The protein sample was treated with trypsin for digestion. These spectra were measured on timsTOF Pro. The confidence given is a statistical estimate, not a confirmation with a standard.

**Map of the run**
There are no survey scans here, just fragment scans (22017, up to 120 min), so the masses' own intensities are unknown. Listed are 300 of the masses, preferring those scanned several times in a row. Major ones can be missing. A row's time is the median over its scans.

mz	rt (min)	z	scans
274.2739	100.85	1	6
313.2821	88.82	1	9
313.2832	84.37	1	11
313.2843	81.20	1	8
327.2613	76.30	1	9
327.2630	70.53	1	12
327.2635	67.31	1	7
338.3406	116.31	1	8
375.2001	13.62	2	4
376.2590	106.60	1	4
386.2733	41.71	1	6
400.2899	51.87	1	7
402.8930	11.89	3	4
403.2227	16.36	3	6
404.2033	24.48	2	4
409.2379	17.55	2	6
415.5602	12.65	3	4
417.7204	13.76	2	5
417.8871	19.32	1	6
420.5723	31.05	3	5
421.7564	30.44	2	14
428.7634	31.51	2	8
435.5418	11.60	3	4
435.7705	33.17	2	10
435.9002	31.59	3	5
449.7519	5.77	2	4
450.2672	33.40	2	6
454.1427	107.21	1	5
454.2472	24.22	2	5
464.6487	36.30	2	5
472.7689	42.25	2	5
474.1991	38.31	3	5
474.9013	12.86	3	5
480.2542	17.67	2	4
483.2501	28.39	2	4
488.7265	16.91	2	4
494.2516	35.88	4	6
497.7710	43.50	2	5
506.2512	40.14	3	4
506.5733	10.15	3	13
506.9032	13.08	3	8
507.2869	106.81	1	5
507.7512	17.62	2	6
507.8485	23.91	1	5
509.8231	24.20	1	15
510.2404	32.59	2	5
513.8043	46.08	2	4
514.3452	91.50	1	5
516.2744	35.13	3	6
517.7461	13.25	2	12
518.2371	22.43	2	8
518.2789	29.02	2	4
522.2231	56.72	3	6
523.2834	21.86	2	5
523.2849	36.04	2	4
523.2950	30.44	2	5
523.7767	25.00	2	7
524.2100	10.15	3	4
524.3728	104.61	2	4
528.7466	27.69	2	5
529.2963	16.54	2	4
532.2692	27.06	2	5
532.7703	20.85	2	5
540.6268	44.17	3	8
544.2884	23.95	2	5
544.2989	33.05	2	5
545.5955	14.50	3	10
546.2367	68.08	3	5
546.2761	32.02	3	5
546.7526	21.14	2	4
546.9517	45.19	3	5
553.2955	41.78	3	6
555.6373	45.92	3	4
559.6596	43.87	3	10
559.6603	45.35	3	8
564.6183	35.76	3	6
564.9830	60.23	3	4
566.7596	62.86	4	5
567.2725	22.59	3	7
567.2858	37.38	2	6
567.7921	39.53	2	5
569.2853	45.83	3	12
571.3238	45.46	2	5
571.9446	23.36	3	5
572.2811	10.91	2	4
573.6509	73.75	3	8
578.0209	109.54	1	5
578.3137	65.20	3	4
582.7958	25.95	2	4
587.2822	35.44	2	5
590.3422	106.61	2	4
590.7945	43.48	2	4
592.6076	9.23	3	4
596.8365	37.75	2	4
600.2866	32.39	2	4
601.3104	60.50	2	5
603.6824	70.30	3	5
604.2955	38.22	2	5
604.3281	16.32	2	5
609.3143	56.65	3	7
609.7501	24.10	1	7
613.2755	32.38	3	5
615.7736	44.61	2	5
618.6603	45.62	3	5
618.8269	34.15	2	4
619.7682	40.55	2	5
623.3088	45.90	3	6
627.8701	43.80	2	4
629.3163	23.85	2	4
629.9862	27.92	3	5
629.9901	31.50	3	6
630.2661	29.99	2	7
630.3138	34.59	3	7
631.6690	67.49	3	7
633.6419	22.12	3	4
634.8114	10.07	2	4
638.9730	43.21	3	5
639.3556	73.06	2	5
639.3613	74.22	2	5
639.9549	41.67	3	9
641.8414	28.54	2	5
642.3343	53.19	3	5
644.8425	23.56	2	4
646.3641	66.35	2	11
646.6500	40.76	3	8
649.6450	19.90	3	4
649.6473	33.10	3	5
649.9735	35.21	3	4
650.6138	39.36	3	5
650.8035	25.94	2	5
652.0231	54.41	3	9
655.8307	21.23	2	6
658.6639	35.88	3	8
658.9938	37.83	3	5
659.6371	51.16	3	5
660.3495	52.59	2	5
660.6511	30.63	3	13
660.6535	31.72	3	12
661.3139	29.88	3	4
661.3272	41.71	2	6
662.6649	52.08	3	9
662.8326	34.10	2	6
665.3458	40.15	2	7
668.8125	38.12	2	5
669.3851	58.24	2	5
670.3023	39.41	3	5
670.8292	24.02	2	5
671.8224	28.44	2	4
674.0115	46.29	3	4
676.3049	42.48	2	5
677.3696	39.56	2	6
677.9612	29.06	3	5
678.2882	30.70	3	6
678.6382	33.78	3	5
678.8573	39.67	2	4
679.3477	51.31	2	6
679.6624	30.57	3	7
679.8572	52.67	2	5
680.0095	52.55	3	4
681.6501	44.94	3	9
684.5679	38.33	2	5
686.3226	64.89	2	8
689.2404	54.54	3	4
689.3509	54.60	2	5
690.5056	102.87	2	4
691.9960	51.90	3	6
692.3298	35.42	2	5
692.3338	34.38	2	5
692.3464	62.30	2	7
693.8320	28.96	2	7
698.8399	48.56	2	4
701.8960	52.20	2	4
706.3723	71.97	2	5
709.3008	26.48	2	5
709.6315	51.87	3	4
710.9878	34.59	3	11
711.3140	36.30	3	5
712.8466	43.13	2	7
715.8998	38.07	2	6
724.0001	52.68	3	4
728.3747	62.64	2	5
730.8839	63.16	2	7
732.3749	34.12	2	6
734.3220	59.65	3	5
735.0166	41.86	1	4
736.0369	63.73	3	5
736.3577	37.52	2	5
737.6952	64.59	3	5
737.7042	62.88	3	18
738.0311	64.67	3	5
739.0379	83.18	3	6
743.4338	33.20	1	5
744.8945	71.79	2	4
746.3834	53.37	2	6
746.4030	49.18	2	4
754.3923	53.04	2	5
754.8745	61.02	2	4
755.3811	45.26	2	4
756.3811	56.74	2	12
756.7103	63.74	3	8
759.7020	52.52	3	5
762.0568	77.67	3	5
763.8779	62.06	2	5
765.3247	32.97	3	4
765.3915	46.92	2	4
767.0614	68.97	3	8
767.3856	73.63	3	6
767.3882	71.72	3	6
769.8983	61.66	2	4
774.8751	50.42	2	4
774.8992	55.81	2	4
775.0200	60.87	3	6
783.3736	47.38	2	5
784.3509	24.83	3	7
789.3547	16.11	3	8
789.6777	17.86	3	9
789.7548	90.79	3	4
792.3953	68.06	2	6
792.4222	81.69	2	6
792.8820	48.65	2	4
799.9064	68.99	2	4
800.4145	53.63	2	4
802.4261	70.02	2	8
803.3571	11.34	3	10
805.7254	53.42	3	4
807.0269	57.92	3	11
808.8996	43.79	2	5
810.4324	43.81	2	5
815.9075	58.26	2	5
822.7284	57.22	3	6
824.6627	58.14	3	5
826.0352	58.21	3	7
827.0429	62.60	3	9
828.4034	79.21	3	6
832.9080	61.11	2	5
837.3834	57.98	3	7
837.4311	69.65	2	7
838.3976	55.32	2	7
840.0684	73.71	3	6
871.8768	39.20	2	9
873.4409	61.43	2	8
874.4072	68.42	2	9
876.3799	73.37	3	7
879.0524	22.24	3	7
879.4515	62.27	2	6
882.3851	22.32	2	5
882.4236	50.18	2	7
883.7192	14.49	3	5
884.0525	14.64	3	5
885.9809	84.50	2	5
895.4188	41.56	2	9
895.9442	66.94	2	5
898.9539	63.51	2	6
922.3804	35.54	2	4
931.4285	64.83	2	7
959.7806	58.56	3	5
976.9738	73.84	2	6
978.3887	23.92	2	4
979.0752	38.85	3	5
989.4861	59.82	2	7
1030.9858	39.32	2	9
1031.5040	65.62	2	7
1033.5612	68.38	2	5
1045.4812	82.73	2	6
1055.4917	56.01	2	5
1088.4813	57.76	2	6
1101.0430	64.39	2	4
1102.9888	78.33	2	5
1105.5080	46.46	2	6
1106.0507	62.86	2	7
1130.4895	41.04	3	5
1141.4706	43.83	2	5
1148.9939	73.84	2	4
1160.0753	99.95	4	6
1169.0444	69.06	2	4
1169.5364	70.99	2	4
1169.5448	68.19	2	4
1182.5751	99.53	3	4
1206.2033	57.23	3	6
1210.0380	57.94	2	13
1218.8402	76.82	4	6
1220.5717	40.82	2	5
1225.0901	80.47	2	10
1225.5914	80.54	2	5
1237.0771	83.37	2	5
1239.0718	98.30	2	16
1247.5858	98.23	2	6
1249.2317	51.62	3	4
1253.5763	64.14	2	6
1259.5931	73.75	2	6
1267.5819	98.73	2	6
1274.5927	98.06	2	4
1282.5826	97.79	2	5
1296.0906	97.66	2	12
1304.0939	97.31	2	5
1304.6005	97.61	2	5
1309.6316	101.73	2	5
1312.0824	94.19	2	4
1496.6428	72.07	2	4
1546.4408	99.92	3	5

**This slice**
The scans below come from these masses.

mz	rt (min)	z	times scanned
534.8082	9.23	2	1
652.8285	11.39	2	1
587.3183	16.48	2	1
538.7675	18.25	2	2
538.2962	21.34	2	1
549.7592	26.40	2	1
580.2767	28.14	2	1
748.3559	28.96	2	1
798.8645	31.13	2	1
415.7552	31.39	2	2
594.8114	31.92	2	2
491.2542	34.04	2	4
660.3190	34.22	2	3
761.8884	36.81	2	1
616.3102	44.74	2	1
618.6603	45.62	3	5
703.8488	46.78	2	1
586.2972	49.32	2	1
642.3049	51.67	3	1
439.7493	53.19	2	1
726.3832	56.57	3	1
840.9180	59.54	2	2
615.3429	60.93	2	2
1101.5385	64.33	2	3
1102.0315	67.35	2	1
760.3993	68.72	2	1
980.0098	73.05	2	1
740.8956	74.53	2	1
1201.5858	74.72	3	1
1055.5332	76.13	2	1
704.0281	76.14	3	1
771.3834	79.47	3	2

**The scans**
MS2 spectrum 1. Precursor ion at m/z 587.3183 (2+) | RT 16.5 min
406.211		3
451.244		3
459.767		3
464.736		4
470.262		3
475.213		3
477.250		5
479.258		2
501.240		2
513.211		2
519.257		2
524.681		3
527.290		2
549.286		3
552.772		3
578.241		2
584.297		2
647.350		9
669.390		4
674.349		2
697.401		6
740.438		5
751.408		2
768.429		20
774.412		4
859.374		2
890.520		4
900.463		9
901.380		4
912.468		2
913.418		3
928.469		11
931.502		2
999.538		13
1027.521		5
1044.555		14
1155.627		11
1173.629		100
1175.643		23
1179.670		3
Labelled peaks:
406.211,y3+
464.736,b8++
477.250,y4+
527.290,b4+
647.350,y6+
697.401,b6+
740.438,a7+
751.408,b7-NH3+
768.429,b7+
900.463,a8+
928.469,b8+
931.502,y8+
999.538,a9+
1027.521,b9+
1173.629,parent+
Possible peptides: {"EIRQGIAC[Carbamidomethyl]VK": "99%"}

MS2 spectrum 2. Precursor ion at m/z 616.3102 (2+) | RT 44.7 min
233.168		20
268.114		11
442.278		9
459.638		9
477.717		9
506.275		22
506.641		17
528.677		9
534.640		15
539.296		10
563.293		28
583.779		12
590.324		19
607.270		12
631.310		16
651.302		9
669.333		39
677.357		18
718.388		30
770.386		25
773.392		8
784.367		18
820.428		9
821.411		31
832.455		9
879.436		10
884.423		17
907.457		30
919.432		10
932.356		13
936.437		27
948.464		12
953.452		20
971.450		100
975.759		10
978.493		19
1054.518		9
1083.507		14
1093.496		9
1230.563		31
Labelled peaks:
233.168,a2+
442.278,y4-CH4SO+
477.717,y8-NH3++
506.275,y4+
563.293,b5+
669.333,y5+
770.386,y6+
820.428,y7-CH4SO+
821.411,b7-H2O+
884.423,y7+
907.457,y8-CH4SO+
953.452,y8-H2O+
971.450,y8+
Possible peptides: {"LFSNTYLAM[Oxidation]R": "99%"}
Probably co-isolated: M[Oxidation]FDGSSISGWK, 2+, precursor 615.77. Ions: y5+ 590.324, y6+ 677.357, y9+ 936.437, y10+ 1083.507

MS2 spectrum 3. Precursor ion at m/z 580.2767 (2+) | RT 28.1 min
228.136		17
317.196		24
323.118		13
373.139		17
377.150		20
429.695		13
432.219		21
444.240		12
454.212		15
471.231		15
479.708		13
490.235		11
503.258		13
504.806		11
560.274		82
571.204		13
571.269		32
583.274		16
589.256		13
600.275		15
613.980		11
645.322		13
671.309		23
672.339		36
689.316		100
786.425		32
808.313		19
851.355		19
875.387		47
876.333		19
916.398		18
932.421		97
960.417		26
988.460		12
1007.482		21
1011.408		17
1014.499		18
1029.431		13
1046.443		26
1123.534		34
Labelled peaks:
228.136,b2+
317.196,y3+
429.695,y8-NH3++
432.219,y4+
454.212,b4-NH3+
471.231,b4+
503.258,y5+
560.274,y6+
571.269,parent-H2O++
600.275,b5+
671.309,y7-H2O+
689.316,y7+
875.387,y8+
932.421,y9+
1029.431,y10-NH3+
Possible peptides: {"LNGWEGADAAR": "99%"}

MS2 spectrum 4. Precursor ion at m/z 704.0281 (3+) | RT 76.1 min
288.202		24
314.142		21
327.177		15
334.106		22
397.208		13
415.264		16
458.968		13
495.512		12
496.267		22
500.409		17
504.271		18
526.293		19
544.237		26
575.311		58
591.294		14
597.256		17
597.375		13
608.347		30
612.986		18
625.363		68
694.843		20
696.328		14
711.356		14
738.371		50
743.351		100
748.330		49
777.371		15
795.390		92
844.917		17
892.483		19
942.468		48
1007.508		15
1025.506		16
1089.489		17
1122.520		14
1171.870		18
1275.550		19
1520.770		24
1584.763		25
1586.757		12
Labelled peaks:
288.202,y2+
314.142,internal NAQ
334.106,internal GEM[Oxidation]
397.208,internal PLGE
504.271,y4+
526.293,b5+
544.237,internal PLGEM[Oxidation]
575.311,y5+
608.347,b6-NH3+
625.363,b6+
711.356,y13-CH4SO++
738.371,y6+
743.351,y13++
777.371,y7-H2O+
795.390,y7+
942.468,y8+
1089.489,y9+
1275.550,y11+
1520.770,y14-CH4SO+
1584.763,y14+
Possible peptides: {"VINAQVPLGEM[Oxidation]FGYATDLR": "99%"}

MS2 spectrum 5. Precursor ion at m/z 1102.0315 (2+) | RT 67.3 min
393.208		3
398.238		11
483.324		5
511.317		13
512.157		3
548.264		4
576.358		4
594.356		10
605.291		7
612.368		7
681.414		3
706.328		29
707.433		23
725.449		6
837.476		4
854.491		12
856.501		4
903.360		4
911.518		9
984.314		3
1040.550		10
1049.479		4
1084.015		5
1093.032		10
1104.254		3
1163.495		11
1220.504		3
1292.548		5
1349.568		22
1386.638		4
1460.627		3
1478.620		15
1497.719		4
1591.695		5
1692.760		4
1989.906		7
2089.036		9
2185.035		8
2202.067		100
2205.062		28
Labelled peaks:
398.238,b4+
483.324,a5+
511.317,b5+
548.264,y5+
594.356,b6-H2O+
605.291,y6+
612.368,b6+
706.328,y7+
707.433,b7-H2O+
725.449,b7+
837.476,b8-NH3+
854.491,b8+
911.518,b9+
1040.550,b10+
1049.479,y10+
1093.032,parent-H2O++
1163.495,y11+
1292.548,y12+
1349.568,y13+
1460.627,y14-H2O+
1478.620,y14+
1497.719,b14+
1591.695,y15+
1692.760,y16+
1989.906,y19+
2089.036,y20+
Possible peptides: {"NVALLTIEGENDDITGN[Deamidated]GQTK": "85%", "NVALLTIEGENDDITGNGQ[Deamidated]TK": "10%"}
Same sequence; the site is what is uncertain.

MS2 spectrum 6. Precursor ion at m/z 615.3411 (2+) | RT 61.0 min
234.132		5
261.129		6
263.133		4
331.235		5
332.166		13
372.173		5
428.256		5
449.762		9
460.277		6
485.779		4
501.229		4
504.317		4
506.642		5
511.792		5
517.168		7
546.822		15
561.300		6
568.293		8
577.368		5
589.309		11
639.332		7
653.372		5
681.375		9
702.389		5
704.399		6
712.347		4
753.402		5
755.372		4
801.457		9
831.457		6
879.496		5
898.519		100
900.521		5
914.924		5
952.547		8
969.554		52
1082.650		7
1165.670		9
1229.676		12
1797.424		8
Labelled peaks:
261.129,b2+
331.235,y3+
332.166,b3+
372.173,internal LEE
449.762,y8++
460.277,y4+
568.293,internal PVLEE
577.368,b6-CH4SO+
589.309,y5+
681.375,internal PVLEEI
801.457,y7+
898.519,y8+
952.547,y9-NH3+
969.554,y9+
1082.650,y10+
1229.676,parent+
Possible peptides: {"M[Oxidation]IAPVLEEIAK": "99%"}

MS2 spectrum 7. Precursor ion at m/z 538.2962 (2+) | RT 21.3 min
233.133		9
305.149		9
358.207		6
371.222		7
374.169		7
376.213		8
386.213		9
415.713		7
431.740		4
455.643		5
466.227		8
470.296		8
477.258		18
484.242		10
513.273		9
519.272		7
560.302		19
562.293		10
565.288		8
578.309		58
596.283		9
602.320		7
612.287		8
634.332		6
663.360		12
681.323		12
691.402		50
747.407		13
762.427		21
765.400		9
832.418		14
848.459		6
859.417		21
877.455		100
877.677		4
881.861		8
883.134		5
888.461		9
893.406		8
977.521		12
Labelled peaks:
358.207,y3-H2O+
376.213,y3+
477.258,y4+
560.302,y5-H2O+
578.309,y5+
691.402,y6+
762.427,y7+
877.455,y8+
Possible peptides: {"VVDALTTQTK": "99%"}

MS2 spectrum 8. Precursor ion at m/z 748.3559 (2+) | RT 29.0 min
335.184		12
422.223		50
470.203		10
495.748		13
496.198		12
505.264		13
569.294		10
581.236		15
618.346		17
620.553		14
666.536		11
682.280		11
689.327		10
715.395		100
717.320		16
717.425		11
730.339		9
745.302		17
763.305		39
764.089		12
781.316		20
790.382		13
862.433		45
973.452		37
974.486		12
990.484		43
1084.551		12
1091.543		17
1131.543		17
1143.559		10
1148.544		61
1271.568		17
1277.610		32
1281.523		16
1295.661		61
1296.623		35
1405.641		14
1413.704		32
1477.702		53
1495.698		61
Labelled peaks:
422.223,y4+
470.203,internal QM[Oxidation]PP
495.748,y9++
569.294,internal PPVSST
618.346,y6+
715.395,y7+
717.320,b7-CH4SO+
763.305,b7-H2O+
781.316,b7+
862.433,y8+
973.452,y9-NH3+
990.484,y9+
1091.543,y10+
1131.543,y11-NH3+
1148.544,y11+
1277.610,y12-H2O+
1495.698,parent+
Possible peptides: {"EAFGTQM[Oxidation]PPVSSTK": "99%"}

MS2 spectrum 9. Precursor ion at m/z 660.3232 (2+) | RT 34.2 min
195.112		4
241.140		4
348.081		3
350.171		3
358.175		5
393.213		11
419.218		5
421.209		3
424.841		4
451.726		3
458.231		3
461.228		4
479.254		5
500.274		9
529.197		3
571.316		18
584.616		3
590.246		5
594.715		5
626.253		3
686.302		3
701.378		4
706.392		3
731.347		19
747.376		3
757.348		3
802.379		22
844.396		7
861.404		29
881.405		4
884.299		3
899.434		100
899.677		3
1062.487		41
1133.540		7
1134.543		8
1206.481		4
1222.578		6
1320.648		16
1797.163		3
Labelled peaks:
393.213,a4+
421.209,b4+
500.274,y4+
571.316,y5+
626.253,internal PAC[Carbamidomethyl]APE
731.347,y6+
802.379,y7+
899.434,y8+
1062.487,y9+
1133.540,y10+
1134.543,y10+ isotope
Possible peptides: {"VSAYPAC[Carbamidomethyl]APEVR": "99%"}

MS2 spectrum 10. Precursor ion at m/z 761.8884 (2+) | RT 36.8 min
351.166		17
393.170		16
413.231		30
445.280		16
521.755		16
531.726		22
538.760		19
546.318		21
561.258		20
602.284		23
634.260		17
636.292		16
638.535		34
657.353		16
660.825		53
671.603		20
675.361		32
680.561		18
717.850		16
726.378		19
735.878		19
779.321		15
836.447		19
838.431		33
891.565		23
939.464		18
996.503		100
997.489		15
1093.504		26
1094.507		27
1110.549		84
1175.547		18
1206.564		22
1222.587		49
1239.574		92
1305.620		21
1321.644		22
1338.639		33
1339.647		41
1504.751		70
Labelled peaks:
413.231,b4+
445.280,y4+
546.318,y5+
657.353,y6-H2O+
660.825,y12-H2O++
675.361,y6+
717.850,y13-NH3++
726.378,y13++
838.431,y7+
939.464,y8+
996.503,y9+
1093.504,y10-NH3+
1094.507,y10-NH3+ isotope
1110.549,y10+
1239.574,y11+
1305.620,b12+
1321.644,y12-NH3+
1338.639,y12+
1339.647,y12+ isotope
Possible peptides: {"AIVENGTYETINAK": "99%"}

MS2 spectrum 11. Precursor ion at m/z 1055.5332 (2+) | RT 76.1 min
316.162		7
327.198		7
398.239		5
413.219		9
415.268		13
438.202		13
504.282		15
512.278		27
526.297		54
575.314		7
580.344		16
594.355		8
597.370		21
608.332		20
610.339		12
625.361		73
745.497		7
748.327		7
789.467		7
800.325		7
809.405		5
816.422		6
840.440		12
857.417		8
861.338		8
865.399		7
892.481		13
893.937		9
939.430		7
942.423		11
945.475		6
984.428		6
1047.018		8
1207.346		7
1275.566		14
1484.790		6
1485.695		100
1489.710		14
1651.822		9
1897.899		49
Same neutral mass as scan 4, at another charge and at about the same time. Recurring here: that scan's b5+, b6+, y4+, y5+ and y11+.
Labelled peaks:
327.198,b3+
398.239,b4+
504.282,y4+
526.297,b5+
575.314,y5+
597.370,a6+
608.332,b6-NH3+
625.361,b6+
1047.018,parent-NH3++
1275.566,y11+
1485.695,y13+
1897.899,y17+
Possible peptides: {"VINAQVPLGEM[Oxidation]FGYATDLR": "90%"}

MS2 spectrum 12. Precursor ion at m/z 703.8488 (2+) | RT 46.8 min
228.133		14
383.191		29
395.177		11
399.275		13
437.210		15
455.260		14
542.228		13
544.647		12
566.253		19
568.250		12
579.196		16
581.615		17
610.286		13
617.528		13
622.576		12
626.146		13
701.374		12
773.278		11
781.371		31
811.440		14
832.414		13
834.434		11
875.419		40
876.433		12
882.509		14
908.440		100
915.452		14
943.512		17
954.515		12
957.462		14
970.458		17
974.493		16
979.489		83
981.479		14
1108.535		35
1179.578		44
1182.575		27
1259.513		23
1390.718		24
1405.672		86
Labelled peaks:
228.133,b2+
437.210,y3+
566.253,y4+
610.286,b7-NH3+
908.440,y8+
979.489,y9+
1108.535,y10+
1179.578,y11+
Possible peptides: {"LNAEAGATIEFDR": "99%"}

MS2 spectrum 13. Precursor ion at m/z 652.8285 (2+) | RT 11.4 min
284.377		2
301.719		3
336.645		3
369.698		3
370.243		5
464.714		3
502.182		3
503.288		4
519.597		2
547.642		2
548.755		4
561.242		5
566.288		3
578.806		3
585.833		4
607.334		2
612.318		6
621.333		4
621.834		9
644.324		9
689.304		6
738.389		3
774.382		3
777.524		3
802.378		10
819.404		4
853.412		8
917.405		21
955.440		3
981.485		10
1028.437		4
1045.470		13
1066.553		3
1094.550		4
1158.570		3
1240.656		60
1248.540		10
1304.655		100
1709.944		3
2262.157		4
Labelled peaks:
336.645,b5-NH3++
370.243,y3-H2O+
503.288,y4+
561.242,b4+
644.324,parent-NH3++
689.304,b5+
738.389,b6-CH4SO+
802.378,b6+
853.412,b7-CH4SO+
917.405,b7+
1028.437,b8-NH3+
1045.470,b8+
1094.550,b9-CH4SO+
1158.570,b9+
1304.655,parent+
Possible peptides: {"RM[Oxidation]EQQIDQIK": "99%"}

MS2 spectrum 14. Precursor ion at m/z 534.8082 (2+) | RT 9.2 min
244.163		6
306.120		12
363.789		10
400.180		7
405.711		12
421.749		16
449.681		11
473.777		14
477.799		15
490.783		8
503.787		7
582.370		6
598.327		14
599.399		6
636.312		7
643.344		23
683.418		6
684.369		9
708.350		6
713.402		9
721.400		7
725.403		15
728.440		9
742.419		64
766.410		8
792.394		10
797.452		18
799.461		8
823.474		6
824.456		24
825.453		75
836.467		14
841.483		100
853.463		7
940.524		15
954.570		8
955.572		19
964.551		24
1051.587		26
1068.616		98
Labelled peaks:
244.163,y2+
582.370,b5+
643.344,y5+
725.403,y6-NH3+
742.419,y6+
823.474,y7-H2O+
824.456,y7-NH3+
825.453,b7+
841.483,y7+
954.570,y8+
1068.616,parent+
Possible peptides: {"NIVVRENPK": "99%"}

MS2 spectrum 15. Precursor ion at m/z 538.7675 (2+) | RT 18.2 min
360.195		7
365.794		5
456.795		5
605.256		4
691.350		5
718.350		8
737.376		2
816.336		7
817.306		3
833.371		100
Labelled peaks:
605.256,b5+
718.350,b6+
816.336,b7-NH3+
833.371,b7+
Possible peptides: {"RFDGEIDPK": "90%"}

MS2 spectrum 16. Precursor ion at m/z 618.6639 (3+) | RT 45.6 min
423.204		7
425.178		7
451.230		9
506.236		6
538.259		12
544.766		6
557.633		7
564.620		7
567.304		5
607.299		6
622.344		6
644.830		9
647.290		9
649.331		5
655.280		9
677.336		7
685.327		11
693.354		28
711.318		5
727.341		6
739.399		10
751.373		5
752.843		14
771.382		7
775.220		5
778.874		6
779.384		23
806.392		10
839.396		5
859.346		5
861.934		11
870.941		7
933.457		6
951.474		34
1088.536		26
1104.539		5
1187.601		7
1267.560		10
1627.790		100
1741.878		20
Labelled peaks:
544.766,y10++
644.830,y12++
693.354,y13++
739.399,y7+
778.874,y15++
861.934,y17-H2O++
870.941,y17++
933.457,y9-H2O+
951.474,y9+
1088.536,y10+
1187.601,y11+
1627.790,y16+
Possible peptides: {"LLAGNPTVHPDTLYAGSK": "99%"}

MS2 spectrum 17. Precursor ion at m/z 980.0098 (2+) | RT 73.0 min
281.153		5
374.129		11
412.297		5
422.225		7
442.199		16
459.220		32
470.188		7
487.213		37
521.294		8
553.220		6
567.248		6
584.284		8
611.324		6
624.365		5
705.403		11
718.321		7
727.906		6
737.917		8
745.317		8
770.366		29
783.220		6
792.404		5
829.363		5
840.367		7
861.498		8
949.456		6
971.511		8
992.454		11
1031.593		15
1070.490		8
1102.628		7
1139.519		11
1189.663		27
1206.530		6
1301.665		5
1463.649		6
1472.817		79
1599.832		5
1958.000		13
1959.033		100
Labelled peaks:
374.129,b4+
422.225,y4+
459.220,a5+
470.188,b5-NH3+
487.213,b5+
521.294,y5+
567.248,b6-NH3+
705.403,y7+
727.906,y16-H2O++
770.366,b8+
840.367,b9-NH3+
861.498,y9+
971.511,parent-NH3++
1031.593,y11+
1102.628,y12+
1189.663,y13+
1472.817,y16+
1959.033,parent+
Possible peptides: {"GSNDIPSVSAGLGVAIVSTSK": "90%"}

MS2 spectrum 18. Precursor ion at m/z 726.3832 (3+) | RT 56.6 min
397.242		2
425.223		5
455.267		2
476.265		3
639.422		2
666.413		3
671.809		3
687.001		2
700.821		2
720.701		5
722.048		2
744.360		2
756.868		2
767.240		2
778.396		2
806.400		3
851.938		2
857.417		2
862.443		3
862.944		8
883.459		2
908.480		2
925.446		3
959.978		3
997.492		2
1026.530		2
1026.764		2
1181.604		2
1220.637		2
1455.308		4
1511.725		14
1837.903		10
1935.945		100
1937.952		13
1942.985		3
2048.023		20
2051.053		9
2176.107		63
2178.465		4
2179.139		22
Labelled peaks:
476.265,y4+
666.413,b6+
720.701,parent-NH3+++
862.443,y15++
959.978,y17-NH3++
1511.725,y13+
1935.945,y17+
Possible peptides: {"KLPDLVLGTEDNRYSLSEK": "60%", "something unlisted": "40%"}

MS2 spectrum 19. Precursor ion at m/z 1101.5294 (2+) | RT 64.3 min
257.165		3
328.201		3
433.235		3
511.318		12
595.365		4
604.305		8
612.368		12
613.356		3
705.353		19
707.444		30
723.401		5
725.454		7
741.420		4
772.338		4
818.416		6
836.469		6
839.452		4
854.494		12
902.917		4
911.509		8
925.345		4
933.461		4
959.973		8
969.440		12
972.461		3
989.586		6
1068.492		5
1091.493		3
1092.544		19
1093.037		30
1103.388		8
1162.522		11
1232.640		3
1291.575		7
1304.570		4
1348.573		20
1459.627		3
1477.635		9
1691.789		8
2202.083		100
Compared with scan 5, this peptide measures about 1.00 Da lighter. Shared peaks include scan 5's b5+, b6+, b7+, b8+ and b9+. Shifted by that mass: scan 5's y13+ to 1348.573, y14+ to 1477.635, y16+ to 1691.789.
Labelled peaks:
257.165,a3+
433.235,y4+
511.318,b5+
604.305,y6+
612.368,b6+
705.353,y7+
707.444,b7-H2O+
725.454,b7+
854.494,b8+
902.917,y17++
911.509,b9+
933.461,y9+
1092.544,parent-H2O++
1093.037,parent-NH3++
1162.522,y11+
1291.575,y12+
1348.573,y13+
1459.627,y14-H2O+
1477.635,y14+
1691.789,y16+
2202.083,parent+
Possible peptides: {"NVALLTIEGENDDITGNGQTK": "99%"}

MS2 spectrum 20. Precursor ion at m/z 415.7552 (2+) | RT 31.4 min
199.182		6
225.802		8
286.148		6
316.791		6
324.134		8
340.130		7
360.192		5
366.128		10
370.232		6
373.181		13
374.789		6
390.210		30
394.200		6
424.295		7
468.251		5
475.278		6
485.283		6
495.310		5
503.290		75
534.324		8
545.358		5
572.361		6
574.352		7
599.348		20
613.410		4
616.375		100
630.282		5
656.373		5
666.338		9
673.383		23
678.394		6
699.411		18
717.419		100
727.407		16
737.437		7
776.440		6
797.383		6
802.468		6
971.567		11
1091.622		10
Labelled peaks:
286.148,y2-NH3+
373.181,y3-NH3+
390.210,y3+
485.283,y4-H2O+
503.290,y4+
599.348,y5-NH3+
616.375,y5+
699.411,y6-H2O+
717.419,y6+
Possible peptides: {"LTLLSQR": "90%"}

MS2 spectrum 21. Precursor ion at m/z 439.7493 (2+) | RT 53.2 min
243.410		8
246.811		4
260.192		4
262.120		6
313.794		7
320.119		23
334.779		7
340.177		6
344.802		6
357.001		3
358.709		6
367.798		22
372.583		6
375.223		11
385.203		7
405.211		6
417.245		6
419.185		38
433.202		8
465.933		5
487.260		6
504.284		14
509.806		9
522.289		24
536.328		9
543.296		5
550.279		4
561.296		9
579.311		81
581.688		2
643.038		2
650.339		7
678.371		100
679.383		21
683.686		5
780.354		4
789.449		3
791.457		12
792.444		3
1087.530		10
Labelled peaks:
260.192,y2+
375.223,y3+
417.245,internal LVGF
433.202,internal GFDI
504.284,b5+
522.289,y4+
561.296,y5-H2O+
579.311,y5+
678.371,y6+
791.457,y7+
Possible peptides: {"SLVGFDIK": "99%"}

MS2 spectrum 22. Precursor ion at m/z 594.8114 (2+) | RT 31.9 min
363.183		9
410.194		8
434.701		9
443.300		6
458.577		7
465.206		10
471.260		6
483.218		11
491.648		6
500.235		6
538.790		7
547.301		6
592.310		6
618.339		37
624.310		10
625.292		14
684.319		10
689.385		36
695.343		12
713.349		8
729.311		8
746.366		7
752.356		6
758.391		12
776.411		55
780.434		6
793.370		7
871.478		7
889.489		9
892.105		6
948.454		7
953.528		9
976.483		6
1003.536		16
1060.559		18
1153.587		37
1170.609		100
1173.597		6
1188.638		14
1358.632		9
Labelled peaks:
363.183,y3+
483.218,b6-NH3+
500.235,b6+
547.301,y5+
618.339,y6+
624.310,b8-H2O+
625.292,b8-NH3+
689.385,y7+
695.343,b9-H2O+
713.349,b9+
758.391,y8-H2O+
776.411,y8+
871.478,y9-H2O+
889.489,y9+
1003.536,y11+
1060.559,y12+
Possible peptides: {"QGGGLSAAALTDK": "99%"}

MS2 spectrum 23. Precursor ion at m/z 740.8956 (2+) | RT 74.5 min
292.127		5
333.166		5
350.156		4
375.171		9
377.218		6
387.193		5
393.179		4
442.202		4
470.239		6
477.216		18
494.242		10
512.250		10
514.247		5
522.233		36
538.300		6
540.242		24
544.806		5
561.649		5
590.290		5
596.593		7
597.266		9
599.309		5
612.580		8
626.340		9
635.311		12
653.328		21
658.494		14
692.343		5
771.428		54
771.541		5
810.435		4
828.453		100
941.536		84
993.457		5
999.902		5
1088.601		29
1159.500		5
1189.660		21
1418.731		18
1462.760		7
Labelled peaks:
292.127,b3+
377.218,y7-H2O++
393.179,b4+
512.250,a5+
522.233,b5-H2O+
540.242,b5+
544.806,y10++
635.311,b6-H2O+
653.328,b6+
692.343,b7-H2O+
771.428,y7+
810.435,y8-H2O+
828.453,y8+
941.536,y9+
1088.601,y10+
1189.660,y11+
Possible peptides: {"SGFTFIGPTADVIR": "90%"}

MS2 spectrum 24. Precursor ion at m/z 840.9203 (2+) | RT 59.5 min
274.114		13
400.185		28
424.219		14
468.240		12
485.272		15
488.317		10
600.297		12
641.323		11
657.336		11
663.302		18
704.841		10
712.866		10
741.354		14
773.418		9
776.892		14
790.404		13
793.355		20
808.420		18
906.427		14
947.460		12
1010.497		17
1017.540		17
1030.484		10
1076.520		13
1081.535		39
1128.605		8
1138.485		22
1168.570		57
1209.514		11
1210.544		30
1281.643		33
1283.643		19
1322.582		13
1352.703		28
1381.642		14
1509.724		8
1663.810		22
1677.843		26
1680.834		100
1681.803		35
Labelled peaks:
400.185,b5+
488.317,y4+
600.297,b7+
641.323,y11++
776.892,y14++
1010.497,y8+
1017.540,y9-CH4SO+
1081.535,y9+
1168.570,y10+
1281.643,y11+
1352.703,y12+
1680.834,parent+
Possible peptides: {"GAEAALSAM[Oxidation]EM[Oxidation]VSLLR": "90%"}

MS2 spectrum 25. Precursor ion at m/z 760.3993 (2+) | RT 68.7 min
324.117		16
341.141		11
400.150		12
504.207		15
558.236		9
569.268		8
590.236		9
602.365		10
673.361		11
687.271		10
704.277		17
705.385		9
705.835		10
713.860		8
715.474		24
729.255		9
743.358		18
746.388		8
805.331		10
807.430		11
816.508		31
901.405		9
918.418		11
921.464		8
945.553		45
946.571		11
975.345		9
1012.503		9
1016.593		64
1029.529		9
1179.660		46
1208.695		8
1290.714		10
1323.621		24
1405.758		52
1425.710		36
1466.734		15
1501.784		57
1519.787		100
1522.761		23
Labelled peaks:
324.117,b3-NH3+
341.141,b3+
504.207,b4+
687.271,b6-NH3+
704.277,b6+
715.474,y7+
805.331,b7+
816.508,y8+
901.405,b8-NH3+
918.418,b8+
945.553,y9+
1016.593,y10+
1179.660,y11+
1290.714,y12-H2O+
1405.758,y13+
1519.787,parent+
Possible peptides: {"NPEYAETLSLLAAK": "99%"}

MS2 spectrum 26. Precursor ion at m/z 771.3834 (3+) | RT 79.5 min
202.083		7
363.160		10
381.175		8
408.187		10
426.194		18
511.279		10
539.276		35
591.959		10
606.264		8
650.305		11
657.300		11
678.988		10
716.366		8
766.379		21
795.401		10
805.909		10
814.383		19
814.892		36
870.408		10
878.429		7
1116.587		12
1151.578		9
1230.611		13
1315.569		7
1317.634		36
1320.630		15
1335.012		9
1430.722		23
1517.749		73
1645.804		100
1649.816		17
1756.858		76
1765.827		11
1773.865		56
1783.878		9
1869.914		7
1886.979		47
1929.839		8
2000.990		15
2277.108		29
Labelled peaks:
202.083,internal SN
408.187,b4-H2O+
426.194,b4+
539.276,b5+
650.305,b6-NH3+
795.401,b7+
814.892,y15-NH3++
878.429,y16-H2O++
1230.611,y11+
1317.634,y12+
1430.722,y13+
1517.749,y14+
1645.804,y15+
1756.858,y16-NH3+
1773.865,y16+
1869.914,y17-NH3+
1886.979,y17+
2000.990,y18+
Possible peptides: {"[Gln->pyro-Glu]-QISNLQQSISDAEQRGENALK": "90%"}

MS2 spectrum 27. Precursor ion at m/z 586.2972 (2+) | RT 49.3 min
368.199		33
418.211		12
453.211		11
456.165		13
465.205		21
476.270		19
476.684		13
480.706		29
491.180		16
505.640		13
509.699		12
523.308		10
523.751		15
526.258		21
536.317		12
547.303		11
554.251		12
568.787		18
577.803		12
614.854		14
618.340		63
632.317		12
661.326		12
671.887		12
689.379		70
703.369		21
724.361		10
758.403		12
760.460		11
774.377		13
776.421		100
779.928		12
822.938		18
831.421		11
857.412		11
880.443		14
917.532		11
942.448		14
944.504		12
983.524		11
Compared with scan 22, this peptide measures about 17.03 Da lighter. The peaks in common include that scan's y5+, y6+, y7+ and y8+.
Labelled peaks:
465.205,b6-H2O+
476.270,y4+
526.258,a7+
547.303,y5+
554.251,b7+
618.340,y6+
689.379,y7+
758.403,y8-H2O+
776.421,y8+
Possible peptides: {"[Gln->pyro-Glu]-QGGGLSAAALTDK": "90%"}

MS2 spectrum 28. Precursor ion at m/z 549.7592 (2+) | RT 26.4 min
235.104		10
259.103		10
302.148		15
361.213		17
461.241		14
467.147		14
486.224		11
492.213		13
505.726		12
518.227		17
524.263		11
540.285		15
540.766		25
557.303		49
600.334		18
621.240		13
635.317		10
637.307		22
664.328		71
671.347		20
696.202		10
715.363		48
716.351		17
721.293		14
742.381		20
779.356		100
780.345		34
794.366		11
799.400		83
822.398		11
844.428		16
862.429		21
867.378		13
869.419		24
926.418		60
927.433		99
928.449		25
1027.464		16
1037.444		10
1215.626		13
Labelled peaks:
302.148,b3-H2O+
361.213,y3+
492.213,b5+
505.726,y9-NH3++
600.334,y6-CH4SO+
621.240,b6-H2O+
664.328,y6+
779.356,y7+
862.429,y8-CH4SO+
926.418,y8+
1027.464,y9+
Possible peptides: {"ATFDGM[Oxidation]VVDK": "99%"}

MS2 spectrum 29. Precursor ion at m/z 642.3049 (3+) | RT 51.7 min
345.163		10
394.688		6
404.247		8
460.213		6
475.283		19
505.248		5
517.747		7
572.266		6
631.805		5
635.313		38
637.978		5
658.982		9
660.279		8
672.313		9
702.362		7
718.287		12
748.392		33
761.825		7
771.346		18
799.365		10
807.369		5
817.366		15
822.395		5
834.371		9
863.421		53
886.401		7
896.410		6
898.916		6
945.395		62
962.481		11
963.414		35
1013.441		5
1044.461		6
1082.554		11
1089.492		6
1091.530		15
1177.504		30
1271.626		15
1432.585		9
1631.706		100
Labelled peaks:
404.247,y4+
475.283,y5+
635.313,y6+
702.362,y13++
748.392,y7+
834.371,b7+
863.421,y8+
945.395,b8-H2O+
962.481,y9+
963.414,b8+
1044.461,b9-H2O+
1091.530,y10+
1177.504,b10+
Possible peptides: {"EYNDRGVEVDIC[Carbamidomethyl]ALGSK": "99%"}

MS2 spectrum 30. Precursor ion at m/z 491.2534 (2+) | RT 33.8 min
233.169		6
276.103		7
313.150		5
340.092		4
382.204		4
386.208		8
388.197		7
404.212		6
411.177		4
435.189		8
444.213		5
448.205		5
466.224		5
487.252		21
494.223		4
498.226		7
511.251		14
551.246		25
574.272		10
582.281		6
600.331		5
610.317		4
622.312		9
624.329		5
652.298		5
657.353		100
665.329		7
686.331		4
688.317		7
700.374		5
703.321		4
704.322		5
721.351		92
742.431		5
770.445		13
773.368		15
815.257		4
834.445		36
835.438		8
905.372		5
Labelled peaks:
233.169,a2+
386.208,y3-H2O+
404.212,y3+
487.252,y4-CH4SO+
551.246,y4+
600.331,y5-CH4SO+
657.353,y6-CH4SO+
704.322,y6-NH3+
721.351,y6+
770.445,y7-CH4SO+
834.445,y7+
Possible peptides: {"FLGIM[Oxidation]QEK": "95%"}

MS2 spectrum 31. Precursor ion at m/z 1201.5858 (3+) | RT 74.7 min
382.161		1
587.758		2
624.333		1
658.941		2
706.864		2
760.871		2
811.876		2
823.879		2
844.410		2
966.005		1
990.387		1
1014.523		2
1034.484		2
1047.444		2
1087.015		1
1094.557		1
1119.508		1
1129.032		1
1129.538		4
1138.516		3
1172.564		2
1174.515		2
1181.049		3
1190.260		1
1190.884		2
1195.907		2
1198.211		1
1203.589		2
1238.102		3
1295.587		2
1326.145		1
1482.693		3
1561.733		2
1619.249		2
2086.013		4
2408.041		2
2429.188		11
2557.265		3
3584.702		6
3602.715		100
Labelled peaks:
587.758,b10++
624.333,y6+
706.864,y14-H2O++
844.410,y8+
966.005,y19++
1014.523,y10+
1034.484,b20-H2O++
1087.015,b21++
1094.557,y22++
1129.032,b22-NH3++
1129.538,y11+
1174.515,b10+
1181.049,b23++
1195.907,parent-NH3+++
2086.013,b20+
2429.188,y25+
2557.265,y26+
3602.715,parent+
Possible peptides: {"GDFRNNVNEQPGSASVVQSVSTSLN[Deamidated]GLGYSGIGYK": "90%"}

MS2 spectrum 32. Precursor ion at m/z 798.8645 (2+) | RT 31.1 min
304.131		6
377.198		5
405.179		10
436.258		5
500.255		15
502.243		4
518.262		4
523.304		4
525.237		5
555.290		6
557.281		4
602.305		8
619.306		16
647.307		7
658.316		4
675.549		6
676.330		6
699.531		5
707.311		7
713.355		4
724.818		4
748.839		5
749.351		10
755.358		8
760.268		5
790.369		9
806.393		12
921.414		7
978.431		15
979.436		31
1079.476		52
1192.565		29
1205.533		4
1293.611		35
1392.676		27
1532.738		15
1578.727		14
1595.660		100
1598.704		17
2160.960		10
Labelled peaks:
304.131,b3+
377.198,y3+
405.179,b4+
500.255,b5-H2O+
518.262,b5+
619.306,b6+
647.307,y12++
658.316,b7-H2O+
676.330,b7+
707.311,y6+
806.393,y7+
921.414,y8+
978.431,y9+
1079.476,y10+
1192.565,y11+
1293.611,y12+
1392.676,y13+
Possible peptides: {"GM[Oxidation]VTLTGDVNSETEK": "99%"}

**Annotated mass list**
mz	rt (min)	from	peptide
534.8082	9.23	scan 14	NIVVRENPK
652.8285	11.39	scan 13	RM[Oxidation]EQQIDQIK
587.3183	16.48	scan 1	EIRQGIAC[Carbamidomethyl]VK
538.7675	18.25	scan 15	RFDGEIDPK
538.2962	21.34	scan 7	VVDALTTQTK
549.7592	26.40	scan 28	ATFDGM[Oxidation]VVDK
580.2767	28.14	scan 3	LNGWEGADAAR
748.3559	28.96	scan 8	EAFGTQM[Oxidation]PPVSSTK
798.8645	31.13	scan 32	GM[Oxidation]VTLTGDVNSETEK
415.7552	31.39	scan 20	LTLLSQR
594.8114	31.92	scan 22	QGGGLSAAALTDK
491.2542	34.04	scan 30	FLGIM[Oxidation]QEK
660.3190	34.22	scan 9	VSAYPAC[Carbamidomethyl]APEVR
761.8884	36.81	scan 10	AIVENGTYETINAK
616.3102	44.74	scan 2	LFSNTYLAM[Oxidation]R
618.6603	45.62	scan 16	LLAGNPTVHPDTLYAGSK
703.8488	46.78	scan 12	LNAEAGATIEFDR
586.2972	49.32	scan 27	[Gln->pyro-Glu]-QGGGLSAAALTDK
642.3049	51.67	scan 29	EYNDRGVEVDIC[Carbamidomethyl]ALGSK
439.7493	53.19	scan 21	SLVGFDIK
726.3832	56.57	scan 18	KLPDLVLGTEDNRYSLSEK (uncertain)
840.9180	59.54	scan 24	GAEAALSAM[Oxidation]EM[Oxidation]VSLLR
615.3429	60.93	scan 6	M[Oxidation]IAPVLEEIAK
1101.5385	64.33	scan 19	NVALLTIEGENDDITGNGQTK
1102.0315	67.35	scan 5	NVALLTIEGENDDITGN[Deamidated]GQTK (site uncertain)
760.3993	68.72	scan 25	NPEYAETLSLLAAK
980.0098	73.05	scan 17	GSNDIPSVSAGLGVAIVSTSK
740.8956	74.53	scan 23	SGFTFIGPTADVIR
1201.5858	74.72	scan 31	GDFRNNVNEQPGSASVVQSVSTSLN[Deamidated]GLGYSGIGYK
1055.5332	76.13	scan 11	VINAQVPLGEM[Oxidation]FGYATDLR
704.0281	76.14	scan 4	VINAQVPLGEM[Oxidation]FGYATDLR
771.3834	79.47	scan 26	[Gln->pyro-Glu]-QISNLQQSISDAEQRGENALK